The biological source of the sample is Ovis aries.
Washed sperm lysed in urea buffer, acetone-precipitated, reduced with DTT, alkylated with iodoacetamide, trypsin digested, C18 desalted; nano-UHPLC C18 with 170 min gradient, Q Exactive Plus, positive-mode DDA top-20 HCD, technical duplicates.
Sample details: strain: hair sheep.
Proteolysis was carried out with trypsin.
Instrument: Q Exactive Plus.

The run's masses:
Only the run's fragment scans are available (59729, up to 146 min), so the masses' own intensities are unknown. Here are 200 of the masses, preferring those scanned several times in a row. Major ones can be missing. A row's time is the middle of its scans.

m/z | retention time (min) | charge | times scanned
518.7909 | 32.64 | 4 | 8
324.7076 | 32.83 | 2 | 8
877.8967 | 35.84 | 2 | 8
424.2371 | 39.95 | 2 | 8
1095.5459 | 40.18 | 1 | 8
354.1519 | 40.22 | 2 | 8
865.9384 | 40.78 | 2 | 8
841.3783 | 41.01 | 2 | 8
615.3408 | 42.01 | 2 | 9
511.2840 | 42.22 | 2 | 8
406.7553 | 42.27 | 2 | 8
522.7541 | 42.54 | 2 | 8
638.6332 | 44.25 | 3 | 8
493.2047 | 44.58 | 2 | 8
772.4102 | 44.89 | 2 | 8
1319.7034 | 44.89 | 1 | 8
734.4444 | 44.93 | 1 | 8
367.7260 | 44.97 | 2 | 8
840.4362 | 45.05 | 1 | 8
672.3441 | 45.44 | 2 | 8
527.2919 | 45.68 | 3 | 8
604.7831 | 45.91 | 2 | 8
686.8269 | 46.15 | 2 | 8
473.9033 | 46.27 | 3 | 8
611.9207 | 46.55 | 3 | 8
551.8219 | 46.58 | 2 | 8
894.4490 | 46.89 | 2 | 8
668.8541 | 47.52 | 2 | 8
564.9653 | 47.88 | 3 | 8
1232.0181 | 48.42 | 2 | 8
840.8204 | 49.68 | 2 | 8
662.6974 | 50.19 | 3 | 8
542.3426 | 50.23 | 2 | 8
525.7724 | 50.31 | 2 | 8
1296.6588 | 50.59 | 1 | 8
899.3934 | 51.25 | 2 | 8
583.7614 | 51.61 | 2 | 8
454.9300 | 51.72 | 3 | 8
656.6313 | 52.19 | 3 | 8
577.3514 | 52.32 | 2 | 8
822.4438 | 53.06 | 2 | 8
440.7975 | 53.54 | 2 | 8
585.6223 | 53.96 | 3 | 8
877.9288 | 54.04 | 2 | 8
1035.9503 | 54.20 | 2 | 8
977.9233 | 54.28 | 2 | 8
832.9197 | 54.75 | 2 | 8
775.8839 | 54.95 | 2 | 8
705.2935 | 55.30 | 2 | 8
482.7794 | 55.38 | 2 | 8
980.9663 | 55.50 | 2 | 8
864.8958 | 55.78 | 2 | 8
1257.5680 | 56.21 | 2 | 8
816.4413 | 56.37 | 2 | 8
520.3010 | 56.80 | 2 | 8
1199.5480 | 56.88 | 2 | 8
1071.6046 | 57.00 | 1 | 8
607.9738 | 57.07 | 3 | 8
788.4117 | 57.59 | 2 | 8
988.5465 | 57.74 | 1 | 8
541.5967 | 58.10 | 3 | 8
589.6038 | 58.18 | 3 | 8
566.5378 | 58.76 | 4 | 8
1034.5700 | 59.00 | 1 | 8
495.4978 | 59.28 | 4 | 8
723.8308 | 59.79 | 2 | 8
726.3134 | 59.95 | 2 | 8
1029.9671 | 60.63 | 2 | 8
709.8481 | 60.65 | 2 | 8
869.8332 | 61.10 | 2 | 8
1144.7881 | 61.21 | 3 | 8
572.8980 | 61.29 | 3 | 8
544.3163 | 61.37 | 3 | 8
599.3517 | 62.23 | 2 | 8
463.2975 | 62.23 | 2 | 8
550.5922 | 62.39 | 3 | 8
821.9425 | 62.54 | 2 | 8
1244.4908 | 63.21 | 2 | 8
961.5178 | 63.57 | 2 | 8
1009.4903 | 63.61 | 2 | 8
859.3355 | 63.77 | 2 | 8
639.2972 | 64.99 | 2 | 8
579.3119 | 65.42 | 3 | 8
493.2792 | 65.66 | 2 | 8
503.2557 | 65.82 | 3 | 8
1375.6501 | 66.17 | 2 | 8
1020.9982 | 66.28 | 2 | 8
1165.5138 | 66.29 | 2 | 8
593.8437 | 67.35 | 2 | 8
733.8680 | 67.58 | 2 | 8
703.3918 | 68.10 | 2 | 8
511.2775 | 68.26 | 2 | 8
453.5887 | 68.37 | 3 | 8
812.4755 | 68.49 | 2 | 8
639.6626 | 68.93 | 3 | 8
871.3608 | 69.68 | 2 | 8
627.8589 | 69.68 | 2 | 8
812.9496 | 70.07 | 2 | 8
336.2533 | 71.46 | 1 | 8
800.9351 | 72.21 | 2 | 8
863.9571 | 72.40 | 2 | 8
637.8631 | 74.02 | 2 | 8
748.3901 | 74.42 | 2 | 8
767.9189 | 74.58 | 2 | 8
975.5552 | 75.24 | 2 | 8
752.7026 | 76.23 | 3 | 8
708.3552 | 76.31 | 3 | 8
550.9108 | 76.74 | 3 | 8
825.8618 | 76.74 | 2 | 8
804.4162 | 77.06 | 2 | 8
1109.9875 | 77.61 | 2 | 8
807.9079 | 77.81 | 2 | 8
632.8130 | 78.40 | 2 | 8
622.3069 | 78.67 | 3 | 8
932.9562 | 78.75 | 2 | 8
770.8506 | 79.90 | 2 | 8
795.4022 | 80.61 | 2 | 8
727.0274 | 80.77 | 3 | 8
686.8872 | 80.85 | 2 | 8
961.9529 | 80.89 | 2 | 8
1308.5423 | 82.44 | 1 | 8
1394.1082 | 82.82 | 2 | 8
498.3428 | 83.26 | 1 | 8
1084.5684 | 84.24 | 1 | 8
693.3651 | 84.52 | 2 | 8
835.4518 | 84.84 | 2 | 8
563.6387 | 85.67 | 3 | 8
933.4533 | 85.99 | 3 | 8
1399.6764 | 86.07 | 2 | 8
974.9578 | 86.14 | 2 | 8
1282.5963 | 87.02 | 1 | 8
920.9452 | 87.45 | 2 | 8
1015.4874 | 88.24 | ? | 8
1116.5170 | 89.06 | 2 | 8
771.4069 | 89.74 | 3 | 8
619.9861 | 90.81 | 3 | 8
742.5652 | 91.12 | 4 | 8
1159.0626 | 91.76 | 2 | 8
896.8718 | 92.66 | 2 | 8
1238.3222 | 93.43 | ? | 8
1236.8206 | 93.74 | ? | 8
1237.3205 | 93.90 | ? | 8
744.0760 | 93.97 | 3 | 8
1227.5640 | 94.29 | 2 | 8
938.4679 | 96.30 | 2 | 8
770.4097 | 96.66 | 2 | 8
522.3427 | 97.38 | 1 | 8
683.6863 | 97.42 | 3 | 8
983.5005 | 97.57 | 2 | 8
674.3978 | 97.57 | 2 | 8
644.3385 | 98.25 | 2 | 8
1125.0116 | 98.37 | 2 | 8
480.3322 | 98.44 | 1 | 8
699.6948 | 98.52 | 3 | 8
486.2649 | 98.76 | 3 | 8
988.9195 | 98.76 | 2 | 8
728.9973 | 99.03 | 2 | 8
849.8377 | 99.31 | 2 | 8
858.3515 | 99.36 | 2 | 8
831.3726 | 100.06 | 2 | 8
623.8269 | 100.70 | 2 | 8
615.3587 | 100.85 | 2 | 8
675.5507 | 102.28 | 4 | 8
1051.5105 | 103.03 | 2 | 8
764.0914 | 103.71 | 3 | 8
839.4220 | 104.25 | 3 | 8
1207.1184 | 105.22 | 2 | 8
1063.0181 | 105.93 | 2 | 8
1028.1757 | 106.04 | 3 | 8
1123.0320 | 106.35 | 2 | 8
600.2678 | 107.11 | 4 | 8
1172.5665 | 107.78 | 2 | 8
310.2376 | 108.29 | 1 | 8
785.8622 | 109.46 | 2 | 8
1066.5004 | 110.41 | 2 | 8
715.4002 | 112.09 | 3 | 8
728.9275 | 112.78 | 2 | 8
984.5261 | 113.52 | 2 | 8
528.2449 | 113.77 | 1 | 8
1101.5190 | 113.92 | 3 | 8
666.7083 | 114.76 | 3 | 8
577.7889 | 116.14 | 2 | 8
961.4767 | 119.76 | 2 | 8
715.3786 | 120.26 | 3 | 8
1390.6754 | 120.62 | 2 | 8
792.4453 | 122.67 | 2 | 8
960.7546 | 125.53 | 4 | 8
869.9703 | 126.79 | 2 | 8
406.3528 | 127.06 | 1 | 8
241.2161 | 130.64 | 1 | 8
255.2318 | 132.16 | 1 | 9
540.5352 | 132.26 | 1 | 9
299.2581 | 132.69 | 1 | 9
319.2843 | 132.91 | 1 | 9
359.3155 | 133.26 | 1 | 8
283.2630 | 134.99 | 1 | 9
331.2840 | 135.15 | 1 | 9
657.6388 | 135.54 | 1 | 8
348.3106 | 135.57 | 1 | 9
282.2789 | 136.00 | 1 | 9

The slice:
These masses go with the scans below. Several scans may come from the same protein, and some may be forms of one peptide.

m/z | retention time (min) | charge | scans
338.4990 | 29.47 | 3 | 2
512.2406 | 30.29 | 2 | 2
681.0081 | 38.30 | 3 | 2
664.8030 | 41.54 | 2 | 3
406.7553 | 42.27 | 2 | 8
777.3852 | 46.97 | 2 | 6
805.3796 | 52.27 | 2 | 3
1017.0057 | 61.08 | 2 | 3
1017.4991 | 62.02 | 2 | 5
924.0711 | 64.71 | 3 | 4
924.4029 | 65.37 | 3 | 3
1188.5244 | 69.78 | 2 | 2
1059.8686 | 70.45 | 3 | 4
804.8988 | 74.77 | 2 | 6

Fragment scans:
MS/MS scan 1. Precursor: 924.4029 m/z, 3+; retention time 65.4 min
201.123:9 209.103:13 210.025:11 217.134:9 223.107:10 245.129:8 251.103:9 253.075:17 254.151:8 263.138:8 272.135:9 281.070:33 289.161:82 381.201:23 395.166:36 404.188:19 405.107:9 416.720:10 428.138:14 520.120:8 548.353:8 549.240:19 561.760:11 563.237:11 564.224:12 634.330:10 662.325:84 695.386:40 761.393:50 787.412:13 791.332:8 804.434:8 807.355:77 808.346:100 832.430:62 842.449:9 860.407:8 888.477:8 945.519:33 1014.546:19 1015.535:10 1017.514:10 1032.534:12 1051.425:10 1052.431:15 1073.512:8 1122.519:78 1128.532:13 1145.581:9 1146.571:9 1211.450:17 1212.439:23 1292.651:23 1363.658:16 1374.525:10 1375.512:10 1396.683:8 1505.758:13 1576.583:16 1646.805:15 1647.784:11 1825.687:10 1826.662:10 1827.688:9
Fragment ions: 289.161 y(2) +NR, 404.188 y(3) +N[+0.9840], 564.224 y(4) +C[+57.0215], 808.346 y(6) +PF, 1212.439 y(9) +C[+57.0215]ED, 1375.512 y(10) +Y, 1576.583 y(12) +SN, 1826.662 y(14) +SY, 209.103 b(2) +HA, 395.166 b(4) +AD, 549.240 b(6) +PG, 662.325 b(7) +L, 761.393 b(8) +V, 381.201 b(8)++, 832.430 b(9) +A, 416.720 b(9)++, 945.519 b(10) +I, 1396.683 b(14), 272.135 y(2)-NH3, 1014.546 b(11)-H2O, 634.330 a(7), 804.434 a(9), 201.123 int(IS), 217.134 int(PF-CO), 223.107 int(SY-CO), 245.129 int(PF), 251.103 int(SY), 405.107 int(C[+57.0215]ED)
Likeliest peptide: HAADPGLVAISYSNYC[+57.0215]EDPFC[+57.0215]N[+0.9840]NR (confidence 0.80); or HAADPGLVAISYSNYC[+57.0215]EDPFC[+57.0215]NNR via the M+1 peak (confidence 0.10)
Source protein: Testis expressed 101 (TEX101, A0AC11DZ41)

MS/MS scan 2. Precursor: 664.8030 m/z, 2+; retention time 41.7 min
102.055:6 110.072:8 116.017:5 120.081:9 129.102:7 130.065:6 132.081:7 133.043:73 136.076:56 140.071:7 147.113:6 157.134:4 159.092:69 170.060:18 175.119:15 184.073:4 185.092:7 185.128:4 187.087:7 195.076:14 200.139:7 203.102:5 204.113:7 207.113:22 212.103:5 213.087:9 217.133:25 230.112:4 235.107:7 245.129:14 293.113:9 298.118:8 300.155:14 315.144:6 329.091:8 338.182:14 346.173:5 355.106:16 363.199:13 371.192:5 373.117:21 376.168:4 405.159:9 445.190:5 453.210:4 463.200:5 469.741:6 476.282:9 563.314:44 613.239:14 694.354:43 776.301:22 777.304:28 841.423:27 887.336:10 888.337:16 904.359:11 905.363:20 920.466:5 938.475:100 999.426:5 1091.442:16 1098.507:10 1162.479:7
Fragment ions: 175.119 y(1) +R, 363.199 y(3) +ST, 476.282 y(4) +I, 563.314 y(5) +S, 694.354 y(6) +M, 841.423 y(7) +F, 938.475 y(8) +P, 469.741 y(8)++, 1098.507 y(9) +C[+57.0215], 346.173 y(3)-NH3, 920.466 y(8)-H2O, 213.087 b(2)-H2O, 373.117 b(3)-H2O, 102.055 a(1), 203.102 a(2), 376.168 int(PFM), 405.159 int(C[+57.0215]PF), 463.200 int(PFMS), 120.081 F immonium, 133.043 C(cam) immonium
Likeliest peptide: ETC[+57.0215]PFMSISTR (confidence 0.99)
Source protein: Testis expressed 101 (TEX101, A0AC11DZ41)

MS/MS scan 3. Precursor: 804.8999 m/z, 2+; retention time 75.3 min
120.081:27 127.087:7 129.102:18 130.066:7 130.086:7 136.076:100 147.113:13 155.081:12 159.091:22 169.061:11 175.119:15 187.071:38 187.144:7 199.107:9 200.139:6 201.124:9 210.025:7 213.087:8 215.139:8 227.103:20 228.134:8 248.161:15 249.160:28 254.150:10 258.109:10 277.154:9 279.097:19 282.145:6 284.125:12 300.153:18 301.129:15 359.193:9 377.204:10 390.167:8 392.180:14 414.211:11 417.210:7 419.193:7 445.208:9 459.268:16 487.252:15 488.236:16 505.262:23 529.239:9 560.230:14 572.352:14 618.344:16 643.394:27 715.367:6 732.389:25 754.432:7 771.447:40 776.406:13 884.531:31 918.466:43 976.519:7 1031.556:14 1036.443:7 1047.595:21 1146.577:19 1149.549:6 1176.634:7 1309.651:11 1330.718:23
Fragment ions: 147.113 y(1) +K, 248.161 y(2) +T, 377.204 y(3) +E, 505.262 y(4) +Q, 618.344 y(5) +I, 732.389 y(6) +N, 918.466 y(7) +W, 1031.556 y(8) +I, 1146.577 y(9) +D, 1309.651 y(10) +Y, 187.071 b(2) +EG, 300.153 b(3) +L, 129.102 y(1)-H2O, 130.086 y(1)-NH3, 359.193 y(3)-H2O, 487.252 y(4)-H2O, 488.236 y(4)-NH3, 715.367 y(6)-NH3, 169.061 b(2)-H2O, 282.145 b(3)-H2O, 445.208 b(4)-H2O, 560.230 b(5)-H2O, 200.139 int(NI-CO), 228.134 int(NI), 258.109 int(QE), 279.097 int(YD), 301.129 int(WN), 392.180 int(LYD), 414.211 int(IWN), 529.239 int(DIWN), 136.076 Y immonium, 159.091 W immonium
Likeliest peptide: EGLYDIWNIQETK (confidence 0.99)
Source protein: Testis expressed 101 (TEX101, A0AC11DZ41)
Another precursor seems to contribute: YLGPEYLQAIANVR (2+, m/z 803.93): 175.119 y(1), 277.154 b(2), 459.268 y(4), 572.352 y(5), 771.447 y(7), 884.531 y(8), 1047.595 y(9), 1176.634 y(10), 1330.718 y(12)

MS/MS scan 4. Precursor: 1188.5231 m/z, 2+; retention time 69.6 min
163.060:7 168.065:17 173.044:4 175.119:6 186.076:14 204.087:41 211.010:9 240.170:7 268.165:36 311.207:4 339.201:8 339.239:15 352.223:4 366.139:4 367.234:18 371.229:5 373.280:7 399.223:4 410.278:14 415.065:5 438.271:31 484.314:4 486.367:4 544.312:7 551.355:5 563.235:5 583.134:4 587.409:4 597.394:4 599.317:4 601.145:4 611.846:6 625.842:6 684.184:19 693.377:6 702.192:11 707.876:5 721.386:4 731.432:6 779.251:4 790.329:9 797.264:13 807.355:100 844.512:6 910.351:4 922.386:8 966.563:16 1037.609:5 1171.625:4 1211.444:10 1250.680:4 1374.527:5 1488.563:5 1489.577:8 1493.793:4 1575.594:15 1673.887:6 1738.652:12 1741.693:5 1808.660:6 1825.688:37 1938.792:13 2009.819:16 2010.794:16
Fragment ions: 175.119 y(1) +R, 563.235 y(4) +C[+57.0215]NN, 807.355 y(6) +PF, 922.386 y(7) +D, 1374.527 y(10) +YC[+57.0215]E, 1488.563 y(11) +N, 1575.594 y(12) +S, 1738.652 y(13) +Y, 1825.688 y(14) +S, 2009.819 y(16) +AI, 268.165 b(3) +PGL, 367.234 b(4) +V, 438.271 b(5) +A, 551.355 b(6) +I, 790.329 y(6)-NH3, 1808.660 y(14)-NH3, 240.170 a(3), 339.239 a(4), 410.278 a(5), 371.229 int(VAIS), 1489.577 y(11) iso1
Likeliest peptide: PGLVAISYSNYC[+57.0215]EDPFC[+57.0215]NNR (confidence 0.99)
Source protein: Testis expressed 101 (TEX101, A0AC11DZ41)

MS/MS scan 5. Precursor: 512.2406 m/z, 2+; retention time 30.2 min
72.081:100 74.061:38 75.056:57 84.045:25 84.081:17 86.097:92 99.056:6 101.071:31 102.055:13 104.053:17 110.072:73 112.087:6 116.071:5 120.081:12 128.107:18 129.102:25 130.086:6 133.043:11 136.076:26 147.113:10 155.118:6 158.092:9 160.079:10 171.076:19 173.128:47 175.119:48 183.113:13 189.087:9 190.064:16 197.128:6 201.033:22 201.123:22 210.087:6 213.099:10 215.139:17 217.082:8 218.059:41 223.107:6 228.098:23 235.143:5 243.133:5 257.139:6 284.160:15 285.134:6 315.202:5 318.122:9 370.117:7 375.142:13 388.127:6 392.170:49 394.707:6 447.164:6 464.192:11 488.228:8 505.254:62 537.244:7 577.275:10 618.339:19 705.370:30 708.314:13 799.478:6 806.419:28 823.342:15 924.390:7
Fragment ions: 175.119 y(1) +R, 392.170 y(3) +GC[+57.0215], 505.254 y(4) +I, 618.339 y(5) +I, 705.370 y(6) +S, 806.419 y(7) +T, 218.059 b(2) +GC[+57.0215], 158.092 y(1)-NH3, 318.122 y(2)-NH3, 375.142 y(3)-NH3, 488.228 y(4)-NH3, 394.707 y(7)-H2O++, 388.127 b(4)-H2O, 190.064 a(2), 74.061 T immonium, 86.097 L/I immonium, 112.087 R-NH3 immonium, 133.043 C(cam) immonium
Likeliest peptide: GC[+57.0215]TSIIGC[+57.0215]R (confidence 0.99)
Source protein: Testis expressed 101 (TEX101, A0AC11DZ41)

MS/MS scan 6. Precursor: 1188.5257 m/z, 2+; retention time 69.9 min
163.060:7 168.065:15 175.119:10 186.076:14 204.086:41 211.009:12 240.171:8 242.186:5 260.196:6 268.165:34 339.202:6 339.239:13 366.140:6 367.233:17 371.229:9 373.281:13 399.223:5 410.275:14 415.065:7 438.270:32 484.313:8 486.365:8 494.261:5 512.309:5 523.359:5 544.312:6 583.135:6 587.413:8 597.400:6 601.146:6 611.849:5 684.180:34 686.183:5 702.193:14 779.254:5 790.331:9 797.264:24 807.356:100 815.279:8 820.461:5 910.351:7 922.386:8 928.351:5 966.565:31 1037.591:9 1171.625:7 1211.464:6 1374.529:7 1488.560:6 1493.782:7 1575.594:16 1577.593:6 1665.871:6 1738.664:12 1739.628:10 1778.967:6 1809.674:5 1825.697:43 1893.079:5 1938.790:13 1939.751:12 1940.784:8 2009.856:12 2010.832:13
The same precursor as scan 4 and at about the same time. Recurring here: scan 4's y(1), y(6), y(7), y(10), y(11), y(12), y(13) and y(14).
Fragment ions: 175.119 y(1) +R, 807.356 y(6), 922.386 y(7) +D, 1211.464 y(9) +C[+57.0215]E, 1374.529 y(10) +Y, 1488.560 y(11) +N, 1575.594 y(12) +S, 1738.664 y(13) +Y, 1825.697 y(14) +S, 1938.790 y(15) +I, 268.165 b(3) +PGL, 367.233 b(4) +V, 438.270 b(5) +A, 790.331 y(6)-NH3, 240.171 a(3), 339.239 a(4), 410.275 a(5), 371.229 int(VAIS)
Likeliest peptide: PGLVAISYSNYC[+57.0215]EDPFC[+57.0215]NNR (confidence 0.99)
Source protein: Testis expressed 101 (TEX101, A0AC11DZ41)

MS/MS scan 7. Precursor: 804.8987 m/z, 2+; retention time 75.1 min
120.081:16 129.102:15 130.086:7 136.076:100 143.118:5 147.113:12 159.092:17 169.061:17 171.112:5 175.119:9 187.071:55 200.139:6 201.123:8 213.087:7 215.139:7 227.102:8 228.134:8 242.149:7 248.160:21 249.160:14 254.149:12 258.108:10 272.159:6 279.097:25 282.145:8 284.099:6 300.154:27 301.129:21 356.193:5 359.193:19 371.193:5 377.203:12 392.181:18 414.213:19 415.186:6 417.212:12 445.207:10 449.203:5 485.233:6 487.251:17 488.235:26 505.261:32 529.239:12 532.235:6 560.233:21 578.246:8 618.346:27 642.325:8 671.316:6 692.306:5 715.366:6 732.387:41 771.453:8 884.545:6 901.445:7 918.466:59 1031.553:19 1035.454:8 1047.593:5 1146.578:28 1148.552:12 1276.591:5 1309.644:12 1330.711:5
Same precursor as scan 3 and at about the same time. The peaks in common include that scan's y(3), y(4), y(5), y(6), y(7), y(8), y(9) and y(10).
Fragment ions: 147.113 y(1) +K, 248.160 y(2) +T, 377.203 y(3) +E, 505.261 y(4) +Q, 618.346 y(5) +I, 732.387 y(6) +N, 918.466 y(7) +W, 1031.553 y(8) +I, 1146.578 y(9) +D, 1309.644 y(10) +Y, 187.071 b(2) +EG, 300.154 b(3) +L, 578.246 b(5) +YD, 129.102 y(1)-H2O, 130.086 y(1)-NH3, 359.193 y(3)-H2O, 487.251 y(4)-H2O, 488.235 y(4)-NH3, 715.366 y(6)-NH3, 901.445 y(7)-NH3, 169.061 b(2)-H2O, 282.145 b(3)-H2O, 445.207 b(4)-H2O, 560.233 b(5)-H2O, 272.159 a(3), 143.118 int(GL-CO), 171.112 int(GL), 200.139 int(NI-CO), 228.134 int(NI), 242.149 int(IQ), 258.108 int(QE), 279.097 int(YD), 301.129 int(WN), 356.193 int(NIQ), 371.193 int(IQE), 392.181 int(LYD), 414.213 int(IWN), 449.203 int(GLYD), 485.233 int(NIQE), 529.239 int(DIWN), 136.076 Y immonium, 159.092 W immonium
Likeliest peptide: EGLYDIWNIQETK (confidence 0.99)
Source protein: Testis expressed 101 (TEX101, A0AC11DZ41)

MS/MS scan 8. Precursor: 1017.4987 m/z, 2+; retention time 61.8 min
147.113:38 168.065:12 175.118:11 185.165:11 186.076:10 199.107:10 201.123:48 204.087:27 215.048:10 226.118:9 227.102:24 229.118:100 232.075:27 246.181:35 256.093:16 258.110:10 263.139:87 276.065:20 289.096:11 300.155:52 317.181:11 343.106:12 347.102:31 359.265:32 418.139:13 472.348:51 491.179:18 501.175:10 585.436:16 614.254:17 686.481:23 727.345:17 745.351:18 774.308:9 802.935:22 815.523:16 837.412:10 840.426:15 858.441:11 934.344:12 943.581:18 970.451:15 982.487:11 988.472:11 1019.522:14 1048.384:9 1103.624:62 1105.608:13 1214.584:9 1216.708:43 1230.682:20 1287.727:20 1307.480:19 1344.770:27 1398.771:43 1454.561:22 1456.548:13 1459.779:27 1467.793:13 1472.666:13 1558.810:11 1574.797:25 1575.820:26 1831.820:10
Fragment ions: 147.113 y(1) +K, 246.181 y(2) +V, 359.265 y(3) +L, 472.348 y(4) +L, 585.436 y(5) +I, 686.481 y(6) +T, 815.523 y(7) +E, 943.581 y(8) +Q, 1287.727 y(11) +ALC[+57.0215], 1459.779 y(13) +N[+0.9840]G, 1574.797 y(14) +D, 229.118 b(2) +VE, 300.155 b(3) +A, 201.123 a(2), 232.075 int(AC[+57.0215]), 258.110 int(QE), 276.065 int(C[+57.0215]D), 289.096 int(C[+57.0215]Q), 347.102 int(AC[+57.0215]D), 418.139 int(C[+57.0215]QE)
Likeliest peptide: VEAC[+57.0215]DN[+0.9840]GALC[+57.0215]QETILLVK (confidence 0.99)
Source protein: Testis expressed 101 (TEX101, A0AC11DZ41)

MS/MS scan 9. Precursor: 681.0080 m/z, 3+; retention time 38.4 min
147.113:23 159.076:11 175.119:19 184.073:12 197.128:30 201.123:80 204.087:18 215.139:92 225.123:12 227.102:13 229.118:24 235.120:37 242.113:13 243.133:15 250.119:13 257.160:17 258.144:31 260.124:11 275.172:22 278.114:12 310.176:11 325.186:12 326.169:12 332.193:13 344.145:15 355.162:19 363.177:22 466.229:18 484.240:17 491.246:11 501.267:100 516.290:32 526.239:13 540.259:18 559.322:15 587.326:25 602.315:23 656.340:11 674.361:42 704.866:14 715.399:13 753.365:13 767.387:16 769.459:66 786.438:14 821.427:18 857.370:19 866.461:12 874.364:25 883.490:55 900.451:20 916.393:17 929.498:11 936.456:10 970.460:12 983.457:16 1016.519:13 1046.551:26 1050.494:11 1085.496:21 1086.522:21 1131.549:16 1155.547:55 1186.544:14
Fragment ions: 147.113 y(1) +K, 275.172 y(2) +Q, 501.267 y(4) +PE, 602.315 y(5) +T, 715.399 y(6) +L, 786.438 y(7) +A, 883.490 y(8) +P, 1046.551 y(9) +Y, 656.340 y(11)++ +HQ, 704.866 y(12)++ +P, 243.133 b(2) +EL, 257.160 y(2)-H2O, 258.144 y(2)-NH3, 866.461 y(8)-NH3, 225.123 b(2)-H2O, 326.169 b(3)-H2O, 484.240 b(5)-H2O, 215.139 a(2), 242.113 int(TGT-H2O), 260.124 int(TGT), 355.162 int(PEQ), 363.177 int(PHQ), 526.239 int(PHQY)
Likeliest peptide: ELTGTMPHQYPALTPEQK (confidence 0.99)
Source protein: Fructose-bisphosphate aldolase (JEQ12_012484, A0A835ZJZ2)

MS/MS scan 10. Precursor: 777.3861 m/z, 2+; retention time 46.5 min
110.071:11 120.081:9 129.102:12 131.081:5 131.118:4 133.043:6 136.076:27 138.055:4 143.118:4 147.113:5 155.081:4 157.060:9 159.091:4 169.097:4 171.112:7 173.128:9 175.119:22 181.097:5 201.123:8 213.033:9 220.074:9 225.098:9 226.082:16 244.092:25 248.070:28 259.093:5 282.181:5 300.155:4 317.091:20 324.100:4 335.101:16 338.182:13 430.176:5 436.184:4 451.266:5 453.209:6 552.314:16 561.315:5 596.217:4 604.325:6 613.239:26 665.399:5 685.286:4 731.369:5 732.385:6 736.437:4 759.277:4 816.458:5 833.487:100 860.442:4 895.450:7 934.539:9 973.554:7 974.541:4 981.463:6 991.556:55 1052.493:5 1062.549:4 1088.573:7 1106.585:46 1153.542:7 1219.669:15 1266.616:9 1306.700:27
Fragment ions: 175.119 y(1) +R, 451.266 y(3) +YI, 552.314 y(4) +T, 665.399 y(5) +I, 736.437 y(6) +A, 833.487 y(7) +P, 934.539 y(8) +T, 991.556 y(9) +G, 1106.585 y(10) +D, 1219.669 y(11) +L, 1306.700 y(12) +S, 248.070 b(2) +SC[+57.0215], 335.101 b(3) +S, 816.458 y(7)-NH3, 973.554 y(9)-H2O, 1088.573 y(10)-H2O, 317.091 b(3)-H2O, 430.176 b(4)-H2O, 220.074 a(2), 169.097 int(PA), 173.128 int(SL-CO), 201.123 int(SL), 282.181 int(PAI), 133.043 C(cam) immonium, 136.076 Y immonium
Likeliest peptide: SC[+57.0215]SLDGTPAITYIR (confidence 0.99)
Source protein: Testis expressed 101 (TEX101, A0AC11DZ41)

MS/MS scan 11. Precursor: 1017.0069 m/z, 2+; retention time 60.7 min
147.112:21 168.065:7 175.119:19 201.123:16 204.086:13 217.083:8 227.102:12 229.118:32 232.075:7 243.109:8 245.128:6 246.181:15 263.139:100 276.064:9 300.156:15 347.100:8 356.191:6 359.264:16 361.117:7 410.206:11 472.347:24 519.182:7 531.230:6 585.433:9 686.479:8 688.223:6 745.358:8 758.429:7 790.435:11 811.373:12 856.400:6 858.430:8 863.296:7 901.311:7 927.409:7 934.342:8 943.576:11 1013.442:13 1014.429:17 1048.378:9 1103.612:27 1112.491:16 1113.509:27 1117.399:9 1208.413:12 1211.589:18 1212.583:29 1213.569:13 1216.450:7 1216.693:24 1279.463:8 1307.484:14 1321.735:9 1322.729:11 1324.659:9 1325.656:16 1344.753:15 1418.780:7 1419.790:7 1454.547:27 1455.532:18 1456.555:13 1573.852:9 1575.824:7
Relative to scan 8, the neutral mass is about 0.98 Da lighter. The peaks in common include that scan's b(3), y(1), y(2), y(3), y(4), y(5), y(6) and y(8).
Fragment ions: 147.112 y(1) +K, 246.181 y(2) +V, 359.264 y(3) +L, 472.347 y(4) +L, 585.433 y(5) +I, 686.479 y(6) +T, 943.576 y(8) +QE, 1103.612 y(9) +C[+57.0215], 1216.693 y(10) +L, 1344.753 y(12) +GA, 229.118 b(2) +VE, 300.156 b(3) +A, 858.430 y(15)-H2O++, 201.123 a(2), 243.109 int(NGA), 347.100 int(AC[+57.0215]D), 356.191 int(NGAL), 361.117 int(EAC[+57.0215]), 519.182 int(C[+57.0215]QET)
Likeliest peptide: VEAC[+57.0215]DNGALC[+57.0215]QETILLVK (confidence 0.99)
Source protein: Testis expressed 101 (TEX101, A0AC11DZ41)

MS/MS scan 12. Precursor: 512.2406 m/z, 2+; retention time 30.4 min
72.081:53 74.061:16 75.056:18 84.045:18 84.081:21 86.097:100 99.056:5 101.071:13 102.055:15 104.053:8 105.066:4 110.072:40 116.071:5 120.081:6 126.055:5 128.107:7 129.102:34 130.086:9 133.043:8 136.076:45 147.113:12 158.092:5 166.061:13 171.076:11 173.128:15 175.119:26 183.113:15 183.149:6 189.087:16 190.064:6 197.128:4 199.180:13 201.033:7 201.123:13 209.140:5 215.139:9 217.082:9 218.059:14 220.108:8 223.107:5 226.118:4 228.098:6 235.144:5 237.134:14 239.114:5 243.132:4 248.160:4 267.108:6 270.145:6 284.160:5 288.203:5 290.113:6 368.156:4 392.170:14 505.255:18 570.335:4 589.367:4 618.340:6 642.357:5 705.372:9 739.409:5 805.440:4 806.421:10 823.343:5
Same precursor as scan 5 and at about the same time. Shared peaks include scan 5's b(2), y(1), y(3), y(4), y(5), y(6) and y(7).
Fragment ions: 175.119 y(1) +R, 392.170 y(3) +GC[+57.0215], 505.255 y(4) +I, 618.340 y(5) +I, 705.372 y(6) +S, 806.421 y(7) +T, 218.059 b(2) +GC[+57.0215], 158.092 y(1)-NH3, 190.064 a(2), 74.061 T immonium, 86.097 L/I immonium, 133.043 C(cam) immonium
Likeliest peptide: GC[+57.0215]TSIIGC[+57.0215]R (confidence 0.99)
Source protein: Testis expressed 101 (TEX101, A0AC11DZ41)

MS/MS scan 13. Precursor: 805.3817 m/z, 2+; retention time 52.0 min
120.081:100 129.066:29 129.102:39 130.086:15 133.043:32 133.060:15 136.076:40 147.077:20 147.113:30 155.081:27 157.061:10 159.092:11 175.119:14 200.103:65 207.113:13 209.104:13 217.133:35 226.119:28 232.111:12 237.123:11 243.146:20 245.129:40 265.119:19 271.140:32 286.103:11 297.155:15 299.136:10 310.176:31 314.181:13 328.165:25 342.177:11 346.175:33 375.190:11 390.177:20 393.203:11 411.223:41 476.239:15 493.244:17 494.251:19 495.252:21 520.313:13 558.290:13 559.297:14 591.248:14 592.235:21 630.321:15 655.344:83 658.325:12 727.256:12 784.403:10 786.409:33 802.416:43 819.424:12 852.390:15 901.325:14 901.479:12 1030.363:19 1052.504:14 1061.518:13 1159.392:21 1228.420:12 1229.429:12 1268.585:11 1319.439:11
Fragment ions: 390.177 y(3) +HAY, 592.235 y(5) +SN[+0.9840], 852.390 y(7) +FI, 1052.504 y(9) +SL, 1268.585 y(11) +SE, 129.066 b(2) +AG, 200.103 b(3) +A, 271.140 b(4) +A, 342.177 b(5) +A, 243.146 a(4), 314.181 a(5), 120.081 F immonium, 136.076 Y immonium
Likeliest peptide: AGAAASESLFISN[+0.9840]HAY (confidence 0.95)
Source protein: Fructose-bisphosphate aldolase (JEQ12_012484, A0A835ZJZ2)

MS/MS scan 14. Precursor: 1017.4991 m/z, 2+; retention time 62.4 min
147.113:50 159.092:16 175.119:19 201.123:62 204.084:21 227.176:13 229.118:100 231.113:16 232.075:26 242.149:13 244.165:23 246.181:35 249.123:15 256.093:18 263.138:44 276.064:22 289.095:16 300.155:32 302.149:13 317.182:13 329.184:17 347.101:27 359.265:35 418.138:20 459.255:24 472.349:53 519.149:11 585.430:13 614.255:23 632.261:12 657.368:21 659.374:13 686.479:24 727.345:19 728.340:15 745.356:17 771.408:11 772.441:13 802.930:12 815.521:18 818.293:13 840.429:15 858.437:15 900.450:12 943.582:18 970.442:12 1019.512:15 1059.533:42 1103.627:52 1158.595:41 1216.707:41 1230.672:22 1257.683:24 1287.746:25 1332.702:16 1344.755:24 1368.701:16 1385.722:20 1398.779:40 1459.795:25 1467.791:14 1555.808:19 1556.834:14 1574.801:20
The same precursor as scan 8. The peaks in common include scan 8's y(2), y(3), y(4), y(5), y(6), y(7), y(8) and y(14).
Fragment ions: 147.113 y(1) +K, 246.181 y(2) +V, 359.265 y(3) +L, 472.349 y(4) +L, 585.430 y(5) +I, 686.479 y(6) +T, 815.521 y(7) +E, 943.582 y(8) +Q, 1216.707 y(10) +LC[+57.0215], 1344.755 y(12) +GA, 1574.801 y(14) +DN[+0.9840], 229.118 b(2) +VE, 300.155 b(3) +A, 818.293 b(8), 201.123 a(2), 227.176 int(IL), 232.075 int(AC[+57.0215]), 242.149 int(GAL), 276.064 int(C[+57.0215]D), 289.095 int(C[+57.0215]Q), 347.101 int(AC[+57.0215]D), 418.138 int(C[+57.0215]QE)
Likeliest peptide: VEAC[+57.0215]DN[+0.9840]GALC[+57.0215]QETILLVK (confidence 0.99)
Source protein: Testis expressed 101 (TEX101, A0AC11DZ41)

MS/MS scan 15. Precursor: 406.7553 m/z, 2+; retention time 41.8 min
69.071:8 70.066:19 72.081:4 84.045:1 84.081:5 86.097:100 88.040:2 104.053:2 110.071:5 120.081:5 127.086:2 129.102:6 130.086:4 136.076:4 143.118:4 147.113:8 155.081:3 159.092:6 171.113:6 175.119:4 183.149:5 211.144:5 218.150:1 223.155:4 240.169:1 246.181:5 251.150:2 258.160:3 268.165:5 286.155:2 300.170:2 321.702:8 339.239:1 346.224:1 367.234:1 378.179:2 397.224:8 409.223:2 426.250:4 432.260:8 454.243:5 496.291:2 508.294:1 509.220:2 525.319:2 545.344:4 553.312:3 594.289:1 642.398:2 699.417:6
Fragment ions: 147.113 y(1) +K, 246.181 y(2) +V, 432.260 y(3) +W, 545.344 y(4) +L, 642.398 y(5) +P, 321.702 y(5)++, 699.417 y(6) +G, 171.113 b(2) +IG, 268.165 b(3) +P, 129.102 y(1)-H2O, 130.086 y(1)-NH3, 143.118 a(2), 240.169 a(3), 127.086 int(GP-CO), 155.081 int(GP), 183.149 int(PL-CO), 211.144 int(PL), 258.160 int(WV-CO), 286.155 int(WV), 300.170 int(LW), 397.224 int(PLW), 454.243 int(GPLW), 496.291 int(PLWV), 70.066 P immonium, 72.081 V immonium, 84.081 K-NH3 immonium, 86.097 L/I immonium, 159.092 W immonium
Likeliest peptide: IGPLWVK (confidence 0.98)
Source protein: Testis expressed 101 (TEX101, A0AC11DZ41)

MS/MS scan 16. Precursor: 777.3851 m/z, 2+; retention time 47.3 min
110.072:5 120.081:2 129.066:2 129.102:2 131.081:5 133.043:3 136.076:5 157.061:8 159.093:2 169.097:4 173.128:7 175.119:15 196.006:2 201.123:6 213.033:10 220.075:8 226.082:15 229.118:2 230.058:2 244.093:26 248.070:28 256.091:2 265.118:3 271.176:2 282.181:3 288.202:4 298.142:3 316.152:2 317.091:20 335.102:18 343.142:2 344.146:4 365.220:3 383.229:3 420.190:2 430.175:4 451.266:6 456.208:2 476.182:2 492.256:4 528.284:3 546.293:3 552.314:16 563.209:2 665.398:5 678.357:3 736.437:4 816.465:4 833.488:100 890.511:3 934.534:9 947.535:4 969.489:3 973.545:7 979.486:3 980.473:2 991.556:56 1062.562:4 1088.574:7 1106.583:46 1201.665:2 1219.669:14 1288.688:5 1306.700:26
The same precursor as scan 10. Shared peaks include scan 10's y(5), y(6), y(7), y(8), y(9), y(10), y(11) and y(12).
Fragment ions: 175.119 y(1) +R, 288.202 y(2) +I, 451.266 y(3) +Y, 552.314 y(4) +T, 665.398 y(5) +I, 736.437 y(6) +A, 833.488 y(7) +P, 934.534 y(8) +T, 991.556 y(9) +G, 1106.583 y(10) +D, 1219.669 y(11) +L, 1306.700 y(12) +S, 248.070 b(2) +SC[+57.0215], 335.102 b(3) +S, 563.209 b(5) +LD, 271.176 y(2)-NH3, 816.465 y(7)-NH3, 973.545 y(9)-H2O, 1088.574 y(10)-H2O, 1201.665 y(11)-H2O, 1288.688 y(12)-H2O, 230.058 b(2)-H2O, 317.091 b(3)-H2O, 430.175 b(4)-H2O, 220.075 a(2), 169.097 int(PA), 173.128 int(SL-CO), 201.123 int(SL), 229.118 int(LD), 265.118 int(TY), 282.181 int(PAI), 298.142 int(SLD-H2O), 316.152 int(SLD), 383.229 int(TPAI), 476.182 int(C[+57.0215]SLD), 546.293 int(PAITY), 133.043 C(cam) immonium, 136.076 Y immonium
Likeliest peptide: SC[+57.0215]SLDGTPAITYIR (confidence 0.99)
Source protein: Testis expressed 101 (TEX101, A0AC11DZ41)

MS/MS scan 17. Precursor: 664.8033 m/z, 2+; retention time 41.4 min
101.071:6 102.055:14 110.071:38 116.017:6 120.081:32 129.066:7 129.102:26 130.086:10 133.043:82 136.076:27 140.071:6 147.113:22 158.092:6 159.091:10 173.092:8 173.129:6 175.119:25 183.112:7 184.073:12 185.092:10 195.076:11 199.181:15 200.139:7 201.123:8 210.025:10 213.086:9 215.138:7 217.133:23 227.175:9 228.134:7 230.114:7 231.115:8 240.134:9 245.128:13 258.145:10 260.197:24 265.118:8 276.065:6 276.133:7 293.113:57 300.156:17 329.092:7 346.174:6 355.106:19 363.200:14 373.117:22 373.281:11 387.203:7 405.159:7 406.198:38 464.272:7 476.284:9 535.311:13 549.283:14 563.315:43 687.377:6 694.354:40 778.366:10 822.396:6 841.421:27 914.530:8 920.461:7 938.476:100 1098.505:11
Same precursor as scan 2 and at about the same time. The peaks in common include that scan's y(1), y(3), y(4), y(5), y(6), y(7), y(8) and y(9).
Fragment ions: 175.119 y(1) +R, 363.200 y(3) +ST, 476.284 y(4) +I, 563.315 y(5) +S, 694.354 y(6) +M, 841.421 y(7) +F, 938.476 y(8) +P, 1098.505 y(9) +C[+57.0215], 158.092 y(1)-NH3, 346.174 y(3)-NH3, 920.461 y(8)-H2O, 213.086 b(2)-H2O, 373.117 b(3)-H2O, 102.055 a(1), 405.159 int(C[+57.0215]PF), 120.081 F immonium, 133.043 C(cam) immonium
Likeliest peptide: ETC[+57.0215]PFMSISTR (confidence 0.99)
Source protein: Testis expressed 101 (TEX101, A0AC11DZ41)

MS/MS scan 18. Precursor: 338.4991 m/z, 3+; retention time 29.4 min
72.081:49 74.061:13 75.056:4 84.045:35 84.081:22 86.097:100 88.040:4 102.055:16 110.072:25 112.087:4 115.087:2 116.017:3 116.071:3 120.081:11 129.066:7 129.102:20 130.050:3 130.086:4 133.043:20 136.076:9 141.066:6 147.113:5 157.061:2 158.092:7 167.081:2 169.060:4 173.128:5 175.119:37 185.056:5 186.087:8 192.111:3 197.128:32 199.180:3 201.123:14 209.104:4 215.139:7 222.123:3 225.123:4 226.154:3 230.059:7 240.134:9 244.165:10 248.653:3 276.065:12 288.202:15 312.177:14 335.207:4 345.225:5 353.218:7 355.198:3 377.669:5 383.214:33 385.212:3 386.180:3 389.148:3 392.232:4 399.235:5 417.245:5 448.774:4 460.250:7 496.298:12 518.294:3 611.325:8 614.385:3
Fragment ions: 175.119 y(1) +R, 312.177 y(2) +H, 383.214 y(3) +A, 192.111 y(3)++, 496.298 y(4) +I, 248.653 y(4)++, 611.325 y(5) +D, 386.180 y(6)++ +C[+57.0215], 158.092 y(1)-NH3, 377.669 y(6)-NH3++, 225.123 b(2)-H2O, 102.055 a(1), 215.139 a(2), 389.148 int(LC[+57.0215]D), 84.045 E-H2O immonium, 86.097 L/I immonium, 88.040 D immonium, 110.072 H immonium, 112.087 R-NH3 immonium, 133.043 C(cam) immonium
Likeliest peptide: ELC[+57.0215]DIAHR (confidence 0.99)
Source protein: Fructose-bisphosphate aldolase (JEQ12_012484, A0A835ZJZ2)

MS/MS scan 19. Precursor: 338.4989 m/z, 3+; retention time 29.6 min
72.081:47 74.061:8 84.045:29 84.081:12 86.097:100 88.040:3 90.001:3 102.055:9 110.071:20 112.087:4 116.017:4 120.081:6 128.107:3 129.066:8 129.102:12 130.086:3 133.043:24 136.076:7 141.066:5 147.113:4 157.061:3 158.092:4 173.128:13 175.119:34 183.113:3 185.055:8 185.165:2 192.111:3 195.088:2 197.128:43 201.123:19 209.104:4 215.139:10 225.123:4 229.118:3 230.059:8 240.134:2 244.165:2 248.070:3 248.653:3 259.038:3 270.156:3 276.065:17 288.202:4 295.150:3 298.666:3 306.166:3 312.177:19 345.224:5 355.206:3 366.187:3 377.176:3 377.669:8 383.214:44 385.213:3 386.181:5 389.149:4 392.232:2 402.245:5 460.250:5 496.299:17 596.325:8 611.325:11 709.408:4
Same precursor as scan 18 and at about the same time. Shared peaks include scan 18's y(1), y(2), y(3), y(3)++, y(4), y(4)++, y(5) and y(6)++.
Fragment ions: 175.119 y(1) +R, 312.177 y(2) +H, 383.214 y(3) +A, 192.111 y(3)++, 496.299 y(4) +I, 248.653 y(4)++, 611.325 y(5) +D, 306.166 y(5)++, 386.181 y(6)++ +C[+57.0215], 158.092 y(1)-NH3, 295.150 y(2)-NH3, 366.187 y(3)-NH3, 377.176 y(6)-H2O++, 377.669 y(6)-NH3++, 225.123 b(2)-H2O, 102.055 a(1), 215.139 a(2), 201.123 int(DI-CO), 209.104 int(AH), 229.118 int(DI), 248.070 int(C[+57.0215]D-CO), 276.065 int(C[+57.0215]D), 389.149 int(LC[+57.0215]D), 84.045 E-H2O immonium, 86.097 L/I immonium, 88.040 D immonium, 110.071 H immonium, 112.087 R-NH3 immonium, 133.043 C(cam) immonium
Likeliest peptide: ELC[+57.0215]DIAHR (confidence 0.99)
Source protein: Fructose-bisphosphate aldolase (JEQ12_012484, A0A835ZJZ2)

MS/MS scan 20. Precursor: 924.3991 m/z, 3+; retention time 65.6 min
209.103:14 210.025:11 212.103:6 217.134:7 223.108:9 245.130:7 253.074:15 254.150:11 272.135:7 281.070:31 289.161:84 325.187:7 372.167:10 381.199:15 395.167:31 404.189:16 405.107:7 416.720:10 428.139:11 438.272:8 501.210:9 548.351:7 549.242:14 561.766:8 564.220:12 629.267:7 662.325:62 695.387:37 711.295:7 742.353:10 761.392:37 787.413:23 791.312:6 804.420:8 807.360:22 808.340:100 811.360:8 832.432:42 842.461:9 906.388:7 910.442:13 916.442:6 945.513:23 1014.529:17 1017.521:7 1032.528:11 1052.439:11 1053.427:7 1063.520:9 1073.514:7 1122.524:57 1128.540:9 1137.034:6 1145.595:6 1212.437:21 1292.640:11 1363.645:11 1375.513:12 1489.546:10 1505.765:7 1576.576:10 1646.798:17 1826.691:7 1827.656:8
Fragment ions: 289.161 y(2) +NR, 404.189 y(3) +N[+0.9840], 564.220 y(4) +C[+57.0215], 711.295 y(5) +F, 808.340 y(6) +P, 1212.437 y(9) +C[+57.0215]ED, 1375.513 y(10) +Y, 1489.546 y(11) +N, 1576.576 y(12) +S, 1826.691 y(14) +SY, 209.103 b(2) +HA, 395.167 b(4) +AD, 549.242 b(6) +PG, 662.325 b(7) +L, 761.392 b(8) +V, 381.199 b(8)++, 832.432 b(9) +A, 416.720 b(9)++, 945.513 b(10) +I, 272.135 y(2)-NH3, 791.312 y(6)-NH3, 1014.529 b(11)-H2O, 217.134 int(PF-CO), 245.130 int(PF), 405.107 int(C[+57.0215]ED), 438.272 int(PGLVA)
Likeliest peptide: HAADPGLVAISYSNYC[+57.0215]EDPFC[+57.0215]N[+0.9840]NR (confidence 0.99)
Source protein: Testis expressed 101 (TEX101, A0AC11DZ41)

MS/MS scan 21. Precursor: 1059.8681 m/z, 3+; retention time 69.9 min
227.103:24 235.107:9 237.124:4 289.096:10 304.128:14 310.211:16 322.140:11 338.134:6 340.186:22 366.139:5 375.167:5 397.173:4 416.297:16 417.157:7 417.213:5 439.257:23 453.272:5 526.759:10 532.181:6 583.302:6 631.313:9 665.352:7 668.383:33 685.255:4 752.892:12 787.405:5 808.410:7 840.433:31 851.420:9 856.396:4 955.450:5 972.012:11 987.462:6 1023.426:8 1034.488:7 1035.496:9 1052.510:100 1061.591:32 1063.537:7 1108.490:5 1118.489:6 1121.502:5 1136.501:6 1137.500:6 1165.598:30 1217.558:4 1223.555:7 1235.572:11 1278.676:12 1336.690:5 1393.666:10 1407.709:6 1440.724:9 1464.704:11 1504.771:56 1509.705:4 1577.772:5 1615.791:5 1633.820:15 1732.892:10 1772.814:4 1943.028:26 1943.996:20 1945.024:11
Fragment ions: 416.297 y(3) +LKR, 668.383 y(5) +HD, 840.433 y(7) +GD, 955.450 y(8) +D, 1052.510 y(9) +P, 526.759 y(9)++, 1165.598 y(10) +L, 583.302 y(10)++, 1278.676 y(11) +I, 1407.709 y(12) +E, 1504.771 y(13) +P, 752.892 y(13)++, 1633.820 y(14) +E, 1732.892 y(15) +V, 1943.028 y(17) +PI, 972.012 y(17)++, 235.107 b(2) +YA, 322.140 b(3) +S, 1023.426 b(9), 1136.501 b(10) +I, 1235.572 b(11) +V, 1034.488 y(9)-H2O, 1035.496 y(9)-NH3, 1615.791 y(14)-H2O, 808.410 y(14)-H2O++, 304.128 b(3)-H2O, 417.213 b(4)-H2O, 1118.489 b(10)-H2O, 1217.558 b(11)-H2O, 227.103 int(EP), 289.096 int(C[+57.0215]Q), 310.211 int(IVP), 340.186 int(PEI), 417.157 int(C[+57.0215]QQ), 439.257 int(PIVE), 453.272 int(PEIL), 532.181 int(C[+57.0215]QQN[+0.9840]), 665.352 int(PIVEPE), 1137.500 b(10) iso1
Likeliest peptide: YASIC[+57.0215]QQN[+0.9840]GIVPIVEPEILPDGDHDLKR (confidence 0.85); or YASIC[+57.0215]Q[+0.9840]QNGIVPIVEPEILPDGDHDLKR (confidence 0.05); or YASIC[+57.0215]QQ[+0.9840]NGIVPIVEPEILPDGDHDLKR (confidence 0.05)
Source protein: Fructose-bisphosphate aldolase (JEQ12_012484, A0A835ZJZ2)

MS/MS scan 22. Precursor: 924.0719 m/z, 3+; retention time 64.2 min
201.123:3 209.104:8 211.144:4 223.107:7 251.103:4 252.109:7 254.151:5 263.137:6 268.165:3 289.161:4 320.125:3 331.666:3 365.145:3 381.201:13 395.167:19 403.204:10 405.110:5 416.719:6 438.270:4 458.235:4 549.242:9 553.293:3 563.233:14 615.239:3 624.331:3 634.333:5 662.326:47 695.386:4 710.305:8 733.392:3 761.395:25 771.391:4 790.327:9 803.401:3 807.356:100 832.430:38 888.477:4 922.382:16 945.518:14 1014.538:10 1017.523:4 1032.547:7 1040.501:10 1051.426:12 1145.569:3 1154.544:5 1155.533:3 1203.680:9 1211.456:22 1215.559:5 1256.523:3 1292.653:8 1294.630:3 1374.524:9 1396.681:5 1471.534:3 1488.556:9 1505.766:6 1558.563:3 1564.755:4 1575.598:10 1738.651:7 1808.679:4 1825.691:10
Against scan 20, this peptide measures about 0.98 Da lighter. Recurring here: that scan's b(6), b(7), b(8), b(8)++, b(9), b(9)++, b(10) and y(2). Shifted by that mass: scan 20's y(3) to 403.204, y(4) to 563.233, y(5) to 710.305, y(6) to 807.356, y(9) to 1211.456.
Fragment ions: 289.161 y(2) +NR, 403.204 y(3) +N, 563.233 y(4) +C[+57.0215], 710.305 y(5) +F, 807.356 y(6) +P, 922.382 y(7) +D, 1051.426 y(8) +E, 1211.456 y(9) +C[+57.0215], 1374.524 y(10) +Y, 1488.556 y(11) +N, 1575.598 y(12) +S, 1738.651 y(13) +Y, 1825.691 y(14) +S, 209.104 b(2) +HA, 395.167 b(4) +AD, 549.242 b(6) +PG, 662.326 b(7) +L, 331.666 b(7)++, 761.395 b(8) +V, 381.201 b(8)++, 832.430 b(9) +A, 416.719 b(9)++, 945.518 b(10) +I, 1032.547 b(11) +S, 1396.681 b(14) +YSN, 790.327 y(6)-NH3, 1471.534 y(11)-NH3, 1558.563 y(12)-NH3, 1808.679 y(14)-NH3, 1014.538 b(11)-H2O, 634.333 a(7), 201.123 int(IS), 223.107 int(SY-CO), 251.103 int(SY), 268.165 int(PGL), 365.145 int(YSN), 405.110 int(C[+57.0215]ED), 438.270 int(PGLVA)
Likeliest peptide: HAADPGLVAISYSNYC[+57.0215]EDPFC[+57.0215]NNR (confidence 0.99)
Source protein: Testis expressed 101 (TEX101, A0AC11DZ41)

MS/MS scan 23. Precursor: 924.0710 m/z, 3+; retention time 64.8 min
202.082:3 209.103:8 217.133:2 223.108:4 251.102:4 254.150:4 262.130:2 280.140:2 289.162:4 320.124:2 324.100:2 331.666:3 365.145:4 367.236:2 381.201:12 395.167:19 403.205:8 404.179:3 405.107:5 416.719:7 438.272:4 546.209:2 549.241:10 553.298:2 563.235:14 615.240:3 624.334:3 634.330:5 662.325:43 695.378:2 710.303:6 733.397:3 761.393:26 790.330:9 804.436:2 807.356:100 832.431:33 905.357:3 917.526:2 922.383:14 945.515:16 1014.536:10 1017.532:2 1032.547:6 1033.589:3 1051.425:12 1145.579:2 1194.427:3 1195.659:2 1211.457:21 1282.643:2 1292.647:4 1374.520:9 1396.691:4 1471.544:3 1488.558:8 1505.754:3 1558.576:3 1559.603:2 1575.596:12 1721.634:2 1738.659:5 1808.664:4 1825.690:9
Same precursor as scan 22. Recurring here: that scan's y(7), y(8), y(9), y(10), y(11), y(12), y(13) and y(14).
Fragment ions: 289.162 y(2) +NR, 403.205 y(3) +N, 563.235 y(4) +C[+57.0215], 710.303 y(5) +F, 807.356 y(6) +P, 404.179 y(6)++, 922.383 y(7) +D, 1051.425 y(8) +E, 1211.457 y(9) +C[+57.0215], 1374.520 y(10) +Y, 1488.558 y(11) +N, 1575.596 y(12) +S, 1738.659 y(13) +Y, 1825.690 y(14) +S, 209.103 b(2) +HA, 280.140 b(3) +A, 395.167 b(4) +D, 549.241 b(6) +PG, 662.325 b(7) +L, 331.666 b(7)++, 761.393 b(8) +V, 381.201 b(8)++, 832.431 b(9) +A, 416.719 b(9)++, 945.515 b(10) +I, 1032.547 b(11) +S, 1282.643 b(13) +YS, 1396.691 b(14) +N, 546.209 y(4)-NH3, 790.330 y(6)-NH3, 905.357 y(7)-NH3, 1194.427 y(9)-NH3, 1471.544 y(11)-NH3, 1558.576 y(12)-NH3, 1721.634 y(13)-NH3, 1808.664 y(14)-NH3, 262.130 b(3)-H2O, 1014.536 b(11)-H2O, 634.330 a(7), 733.397 a(8), 804.436 a(9), 917.526 a(10), 202.082 int(SN), 223.108 int(SY-CO), 251.102 int(SY), 324.100 int(YC[+57.0215]), 365.145 int(YSN), 367.236 int(PGLV), 405.107 int(C[+57.0215]ED), 438.272 int(PGLVA)
Likeliest peptide: HAADPGLVAISYSNYC[+57.0215]EDPFC[+57.0215]NNR (confidence 0.99)
Source protein: Testis expressed 101 (TEX101, A0AC11DZ41)

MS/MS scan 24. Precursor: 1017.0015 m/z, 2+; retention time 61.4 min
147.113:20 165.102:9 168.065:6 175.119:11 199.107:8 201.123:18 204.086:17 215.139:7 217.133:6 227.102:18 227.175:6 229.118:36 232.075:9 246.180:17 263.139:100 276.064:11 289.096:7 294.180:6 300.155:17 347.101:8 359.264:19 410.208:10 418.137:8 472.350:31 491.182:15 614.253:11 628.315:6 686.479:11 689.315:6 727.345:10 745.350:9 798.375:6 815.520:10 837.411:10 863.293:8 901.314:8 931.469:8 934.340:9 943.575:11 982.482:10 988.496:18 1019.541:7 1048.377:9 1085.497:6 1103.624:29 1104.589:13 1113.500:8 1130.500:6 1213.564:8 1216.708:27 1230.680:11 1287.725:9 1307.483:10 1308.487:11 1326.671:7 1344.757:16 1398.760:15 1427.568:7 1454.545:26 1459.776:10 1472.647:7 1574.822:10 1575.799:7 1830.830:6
The same precursor as scan 11. Recurring here: that scan's y(2), y(3), y(4), y(6), y(8), y(9), y(10) and y(12).
Fragment ions: 147.113 y(1) +K, 246.180 y(2) +V, 359.264 y(3) +L, 472.350 y(4) +L, 686.479 y(6) +TI, 815.520 y(7) +E, 943.575 y(8) +Q, 1103.624 y(9) +C[+57.0215], 1216.708 y(10) +L, 1287.725 y(11) +A, 1344.757 y(12) +G, 229.118 b(2) +VE, 300.155 b(3) +A, 201.123 a(2), 347.101 int(AC[+57.0215]D), 418.137 int(C[+57.0215]QE)
Likeliest peptide: VEAC[+57.0215]DNGALC[+57.0215]QETILLVK (confidence 0.99)
Source protein: Testis expressed 101 (TEX101, A0AC11DZ41)

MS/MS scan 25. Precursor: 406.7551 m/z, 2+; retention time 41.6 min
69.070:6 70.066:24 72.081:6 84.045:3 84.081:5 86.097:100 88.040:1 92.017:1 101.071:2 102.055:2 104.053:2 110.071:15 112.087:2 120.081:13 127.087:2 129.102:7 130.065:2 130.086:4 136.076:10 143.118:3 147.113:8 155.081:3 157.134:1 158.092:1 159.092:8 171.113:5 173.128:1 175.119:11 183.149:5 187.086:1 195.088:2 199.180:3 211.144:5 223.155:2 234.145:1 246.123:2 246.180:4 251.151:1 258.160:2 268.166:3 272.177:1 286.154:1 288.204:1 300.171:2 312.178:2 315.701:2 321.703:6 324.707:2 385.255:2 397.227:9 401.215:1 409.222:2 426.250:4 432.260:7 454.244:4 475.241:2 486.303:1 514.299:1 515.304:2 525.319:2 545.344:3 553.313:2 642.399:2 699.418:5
The same precursor as scan 15 and at about the same time. Recurring here: that scan's b(3), y(1), y(2), y(3), y(4), y(5), y(5)++ and y(6).
Fragment ions: 147.113 y(1) +K, 246.180 y(2) +V, 432.260 y(3) +W, 545.344 y(4) +L, 642.399 y(5) +P, 321.703 y(5)++, 699.418 y(6) +G, 171.113 b(2) +IG, 268.166 b(3) +P, 129.102 y(1)-H2O, 130.086 y(1)-NH3, 143.118 a(2), 127.087 int(GP-CO), 155.081 int(GP), 183.149 int(PL-CO), 211.144 int(PL), 258.160 int(WV-CO), 272.177 int(LW-CO), 286.154 int(WV), 300.171 int(LW), 454.244 int(GPLW), 70.066 P immonium, 72.081 V immonium, 84.081 K-NH3 immonium, 86.097 L/I immonium, 159.092 W immonium
Likeliest peptide: IGPLWVK (confidence 0.99)
Source protein: Testis expressed 101 (TEX101, A0AC11DZ41)

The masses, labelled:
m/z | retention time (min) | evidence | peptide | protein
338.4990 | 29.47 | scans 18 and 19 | ELC[+57.0215]DIAHR | Fructose-bisphosphate aldolase (A0A835ZJZ2)
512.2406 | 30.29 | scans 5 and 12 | GC[+57.0215]TSIIGC[+57.0215]R | TEX101
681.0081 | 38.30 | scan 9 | ELTGTMPHQYPALTPEQK | Fructose-bisphosphate aldolase (A0A835ZJZ2)
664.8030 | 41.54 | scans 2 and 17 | ETC[+57.0215]PFMSISTR | TEX101
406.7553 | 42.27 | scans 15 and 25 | IGPLWVK | TEX101
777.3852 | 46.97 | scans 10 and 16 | SC[+57.0215]SLDGTPAITYIR | TEX101
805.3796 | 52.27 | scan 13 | AGAAASESLFISN[+0.9840]HAY | Fructose-bisphosphate aldolase (A0A835ZJZ2)
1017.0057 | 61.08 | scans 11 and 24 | VEAC[+57.0215]DNGALC[+57.0215]QETILLVK | TEX101
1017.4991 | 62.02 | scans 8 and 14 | VEAC[+57.0215]DN[+0.9840]GALC[+57.0215]QETILLVK | TEX101
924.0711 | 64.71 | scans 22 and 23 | HAADPGLVAISYSNYC[+57.0215]EDPFC[+57.0215]NNR | TEX101
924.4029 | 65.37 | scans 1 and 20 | HAADPGLVAISYSNYC[+57.0215]EDPFC[+57.0215]N[+0.9840]NR | TEX101
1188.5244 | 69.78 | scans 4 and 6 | PGLVAISYSNYC[+57.0215]EDPFC[+57.0215]NNR | TEX101
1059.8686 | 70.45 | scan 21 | YASIC[+57.0215]QQN[+0.9840]GIVPIVEPEILPDGDHDLKR (site uncertain) | Fructose-bisphosphate aldolase (A0A835ZJZ2)
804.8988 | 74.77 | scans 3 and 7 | EGLYDIWNIQETK | TEX101

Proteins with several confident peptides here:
- Scans 1, 2, 3, 4, 5, 6, 7, 8, 10, 11, 12, 14, 15, 16, 17, 20, 22, 23, 24 and 25: 8 peptides of Testis expressed 101 (TEX101, A0AC11DZ41). These scans cover residues 86-103, 116-166, 221-229 and 237-254 of its 288 residues.
- Scans 9, 13, 18, 19 and 21: 4 peptides of Fructose-bisphosphate aldolase (JEQ12_012484, A0A835ZJZ2). These scans cover residues 162-179, 181-188, 340-367 and 515-530 of its 530 residues.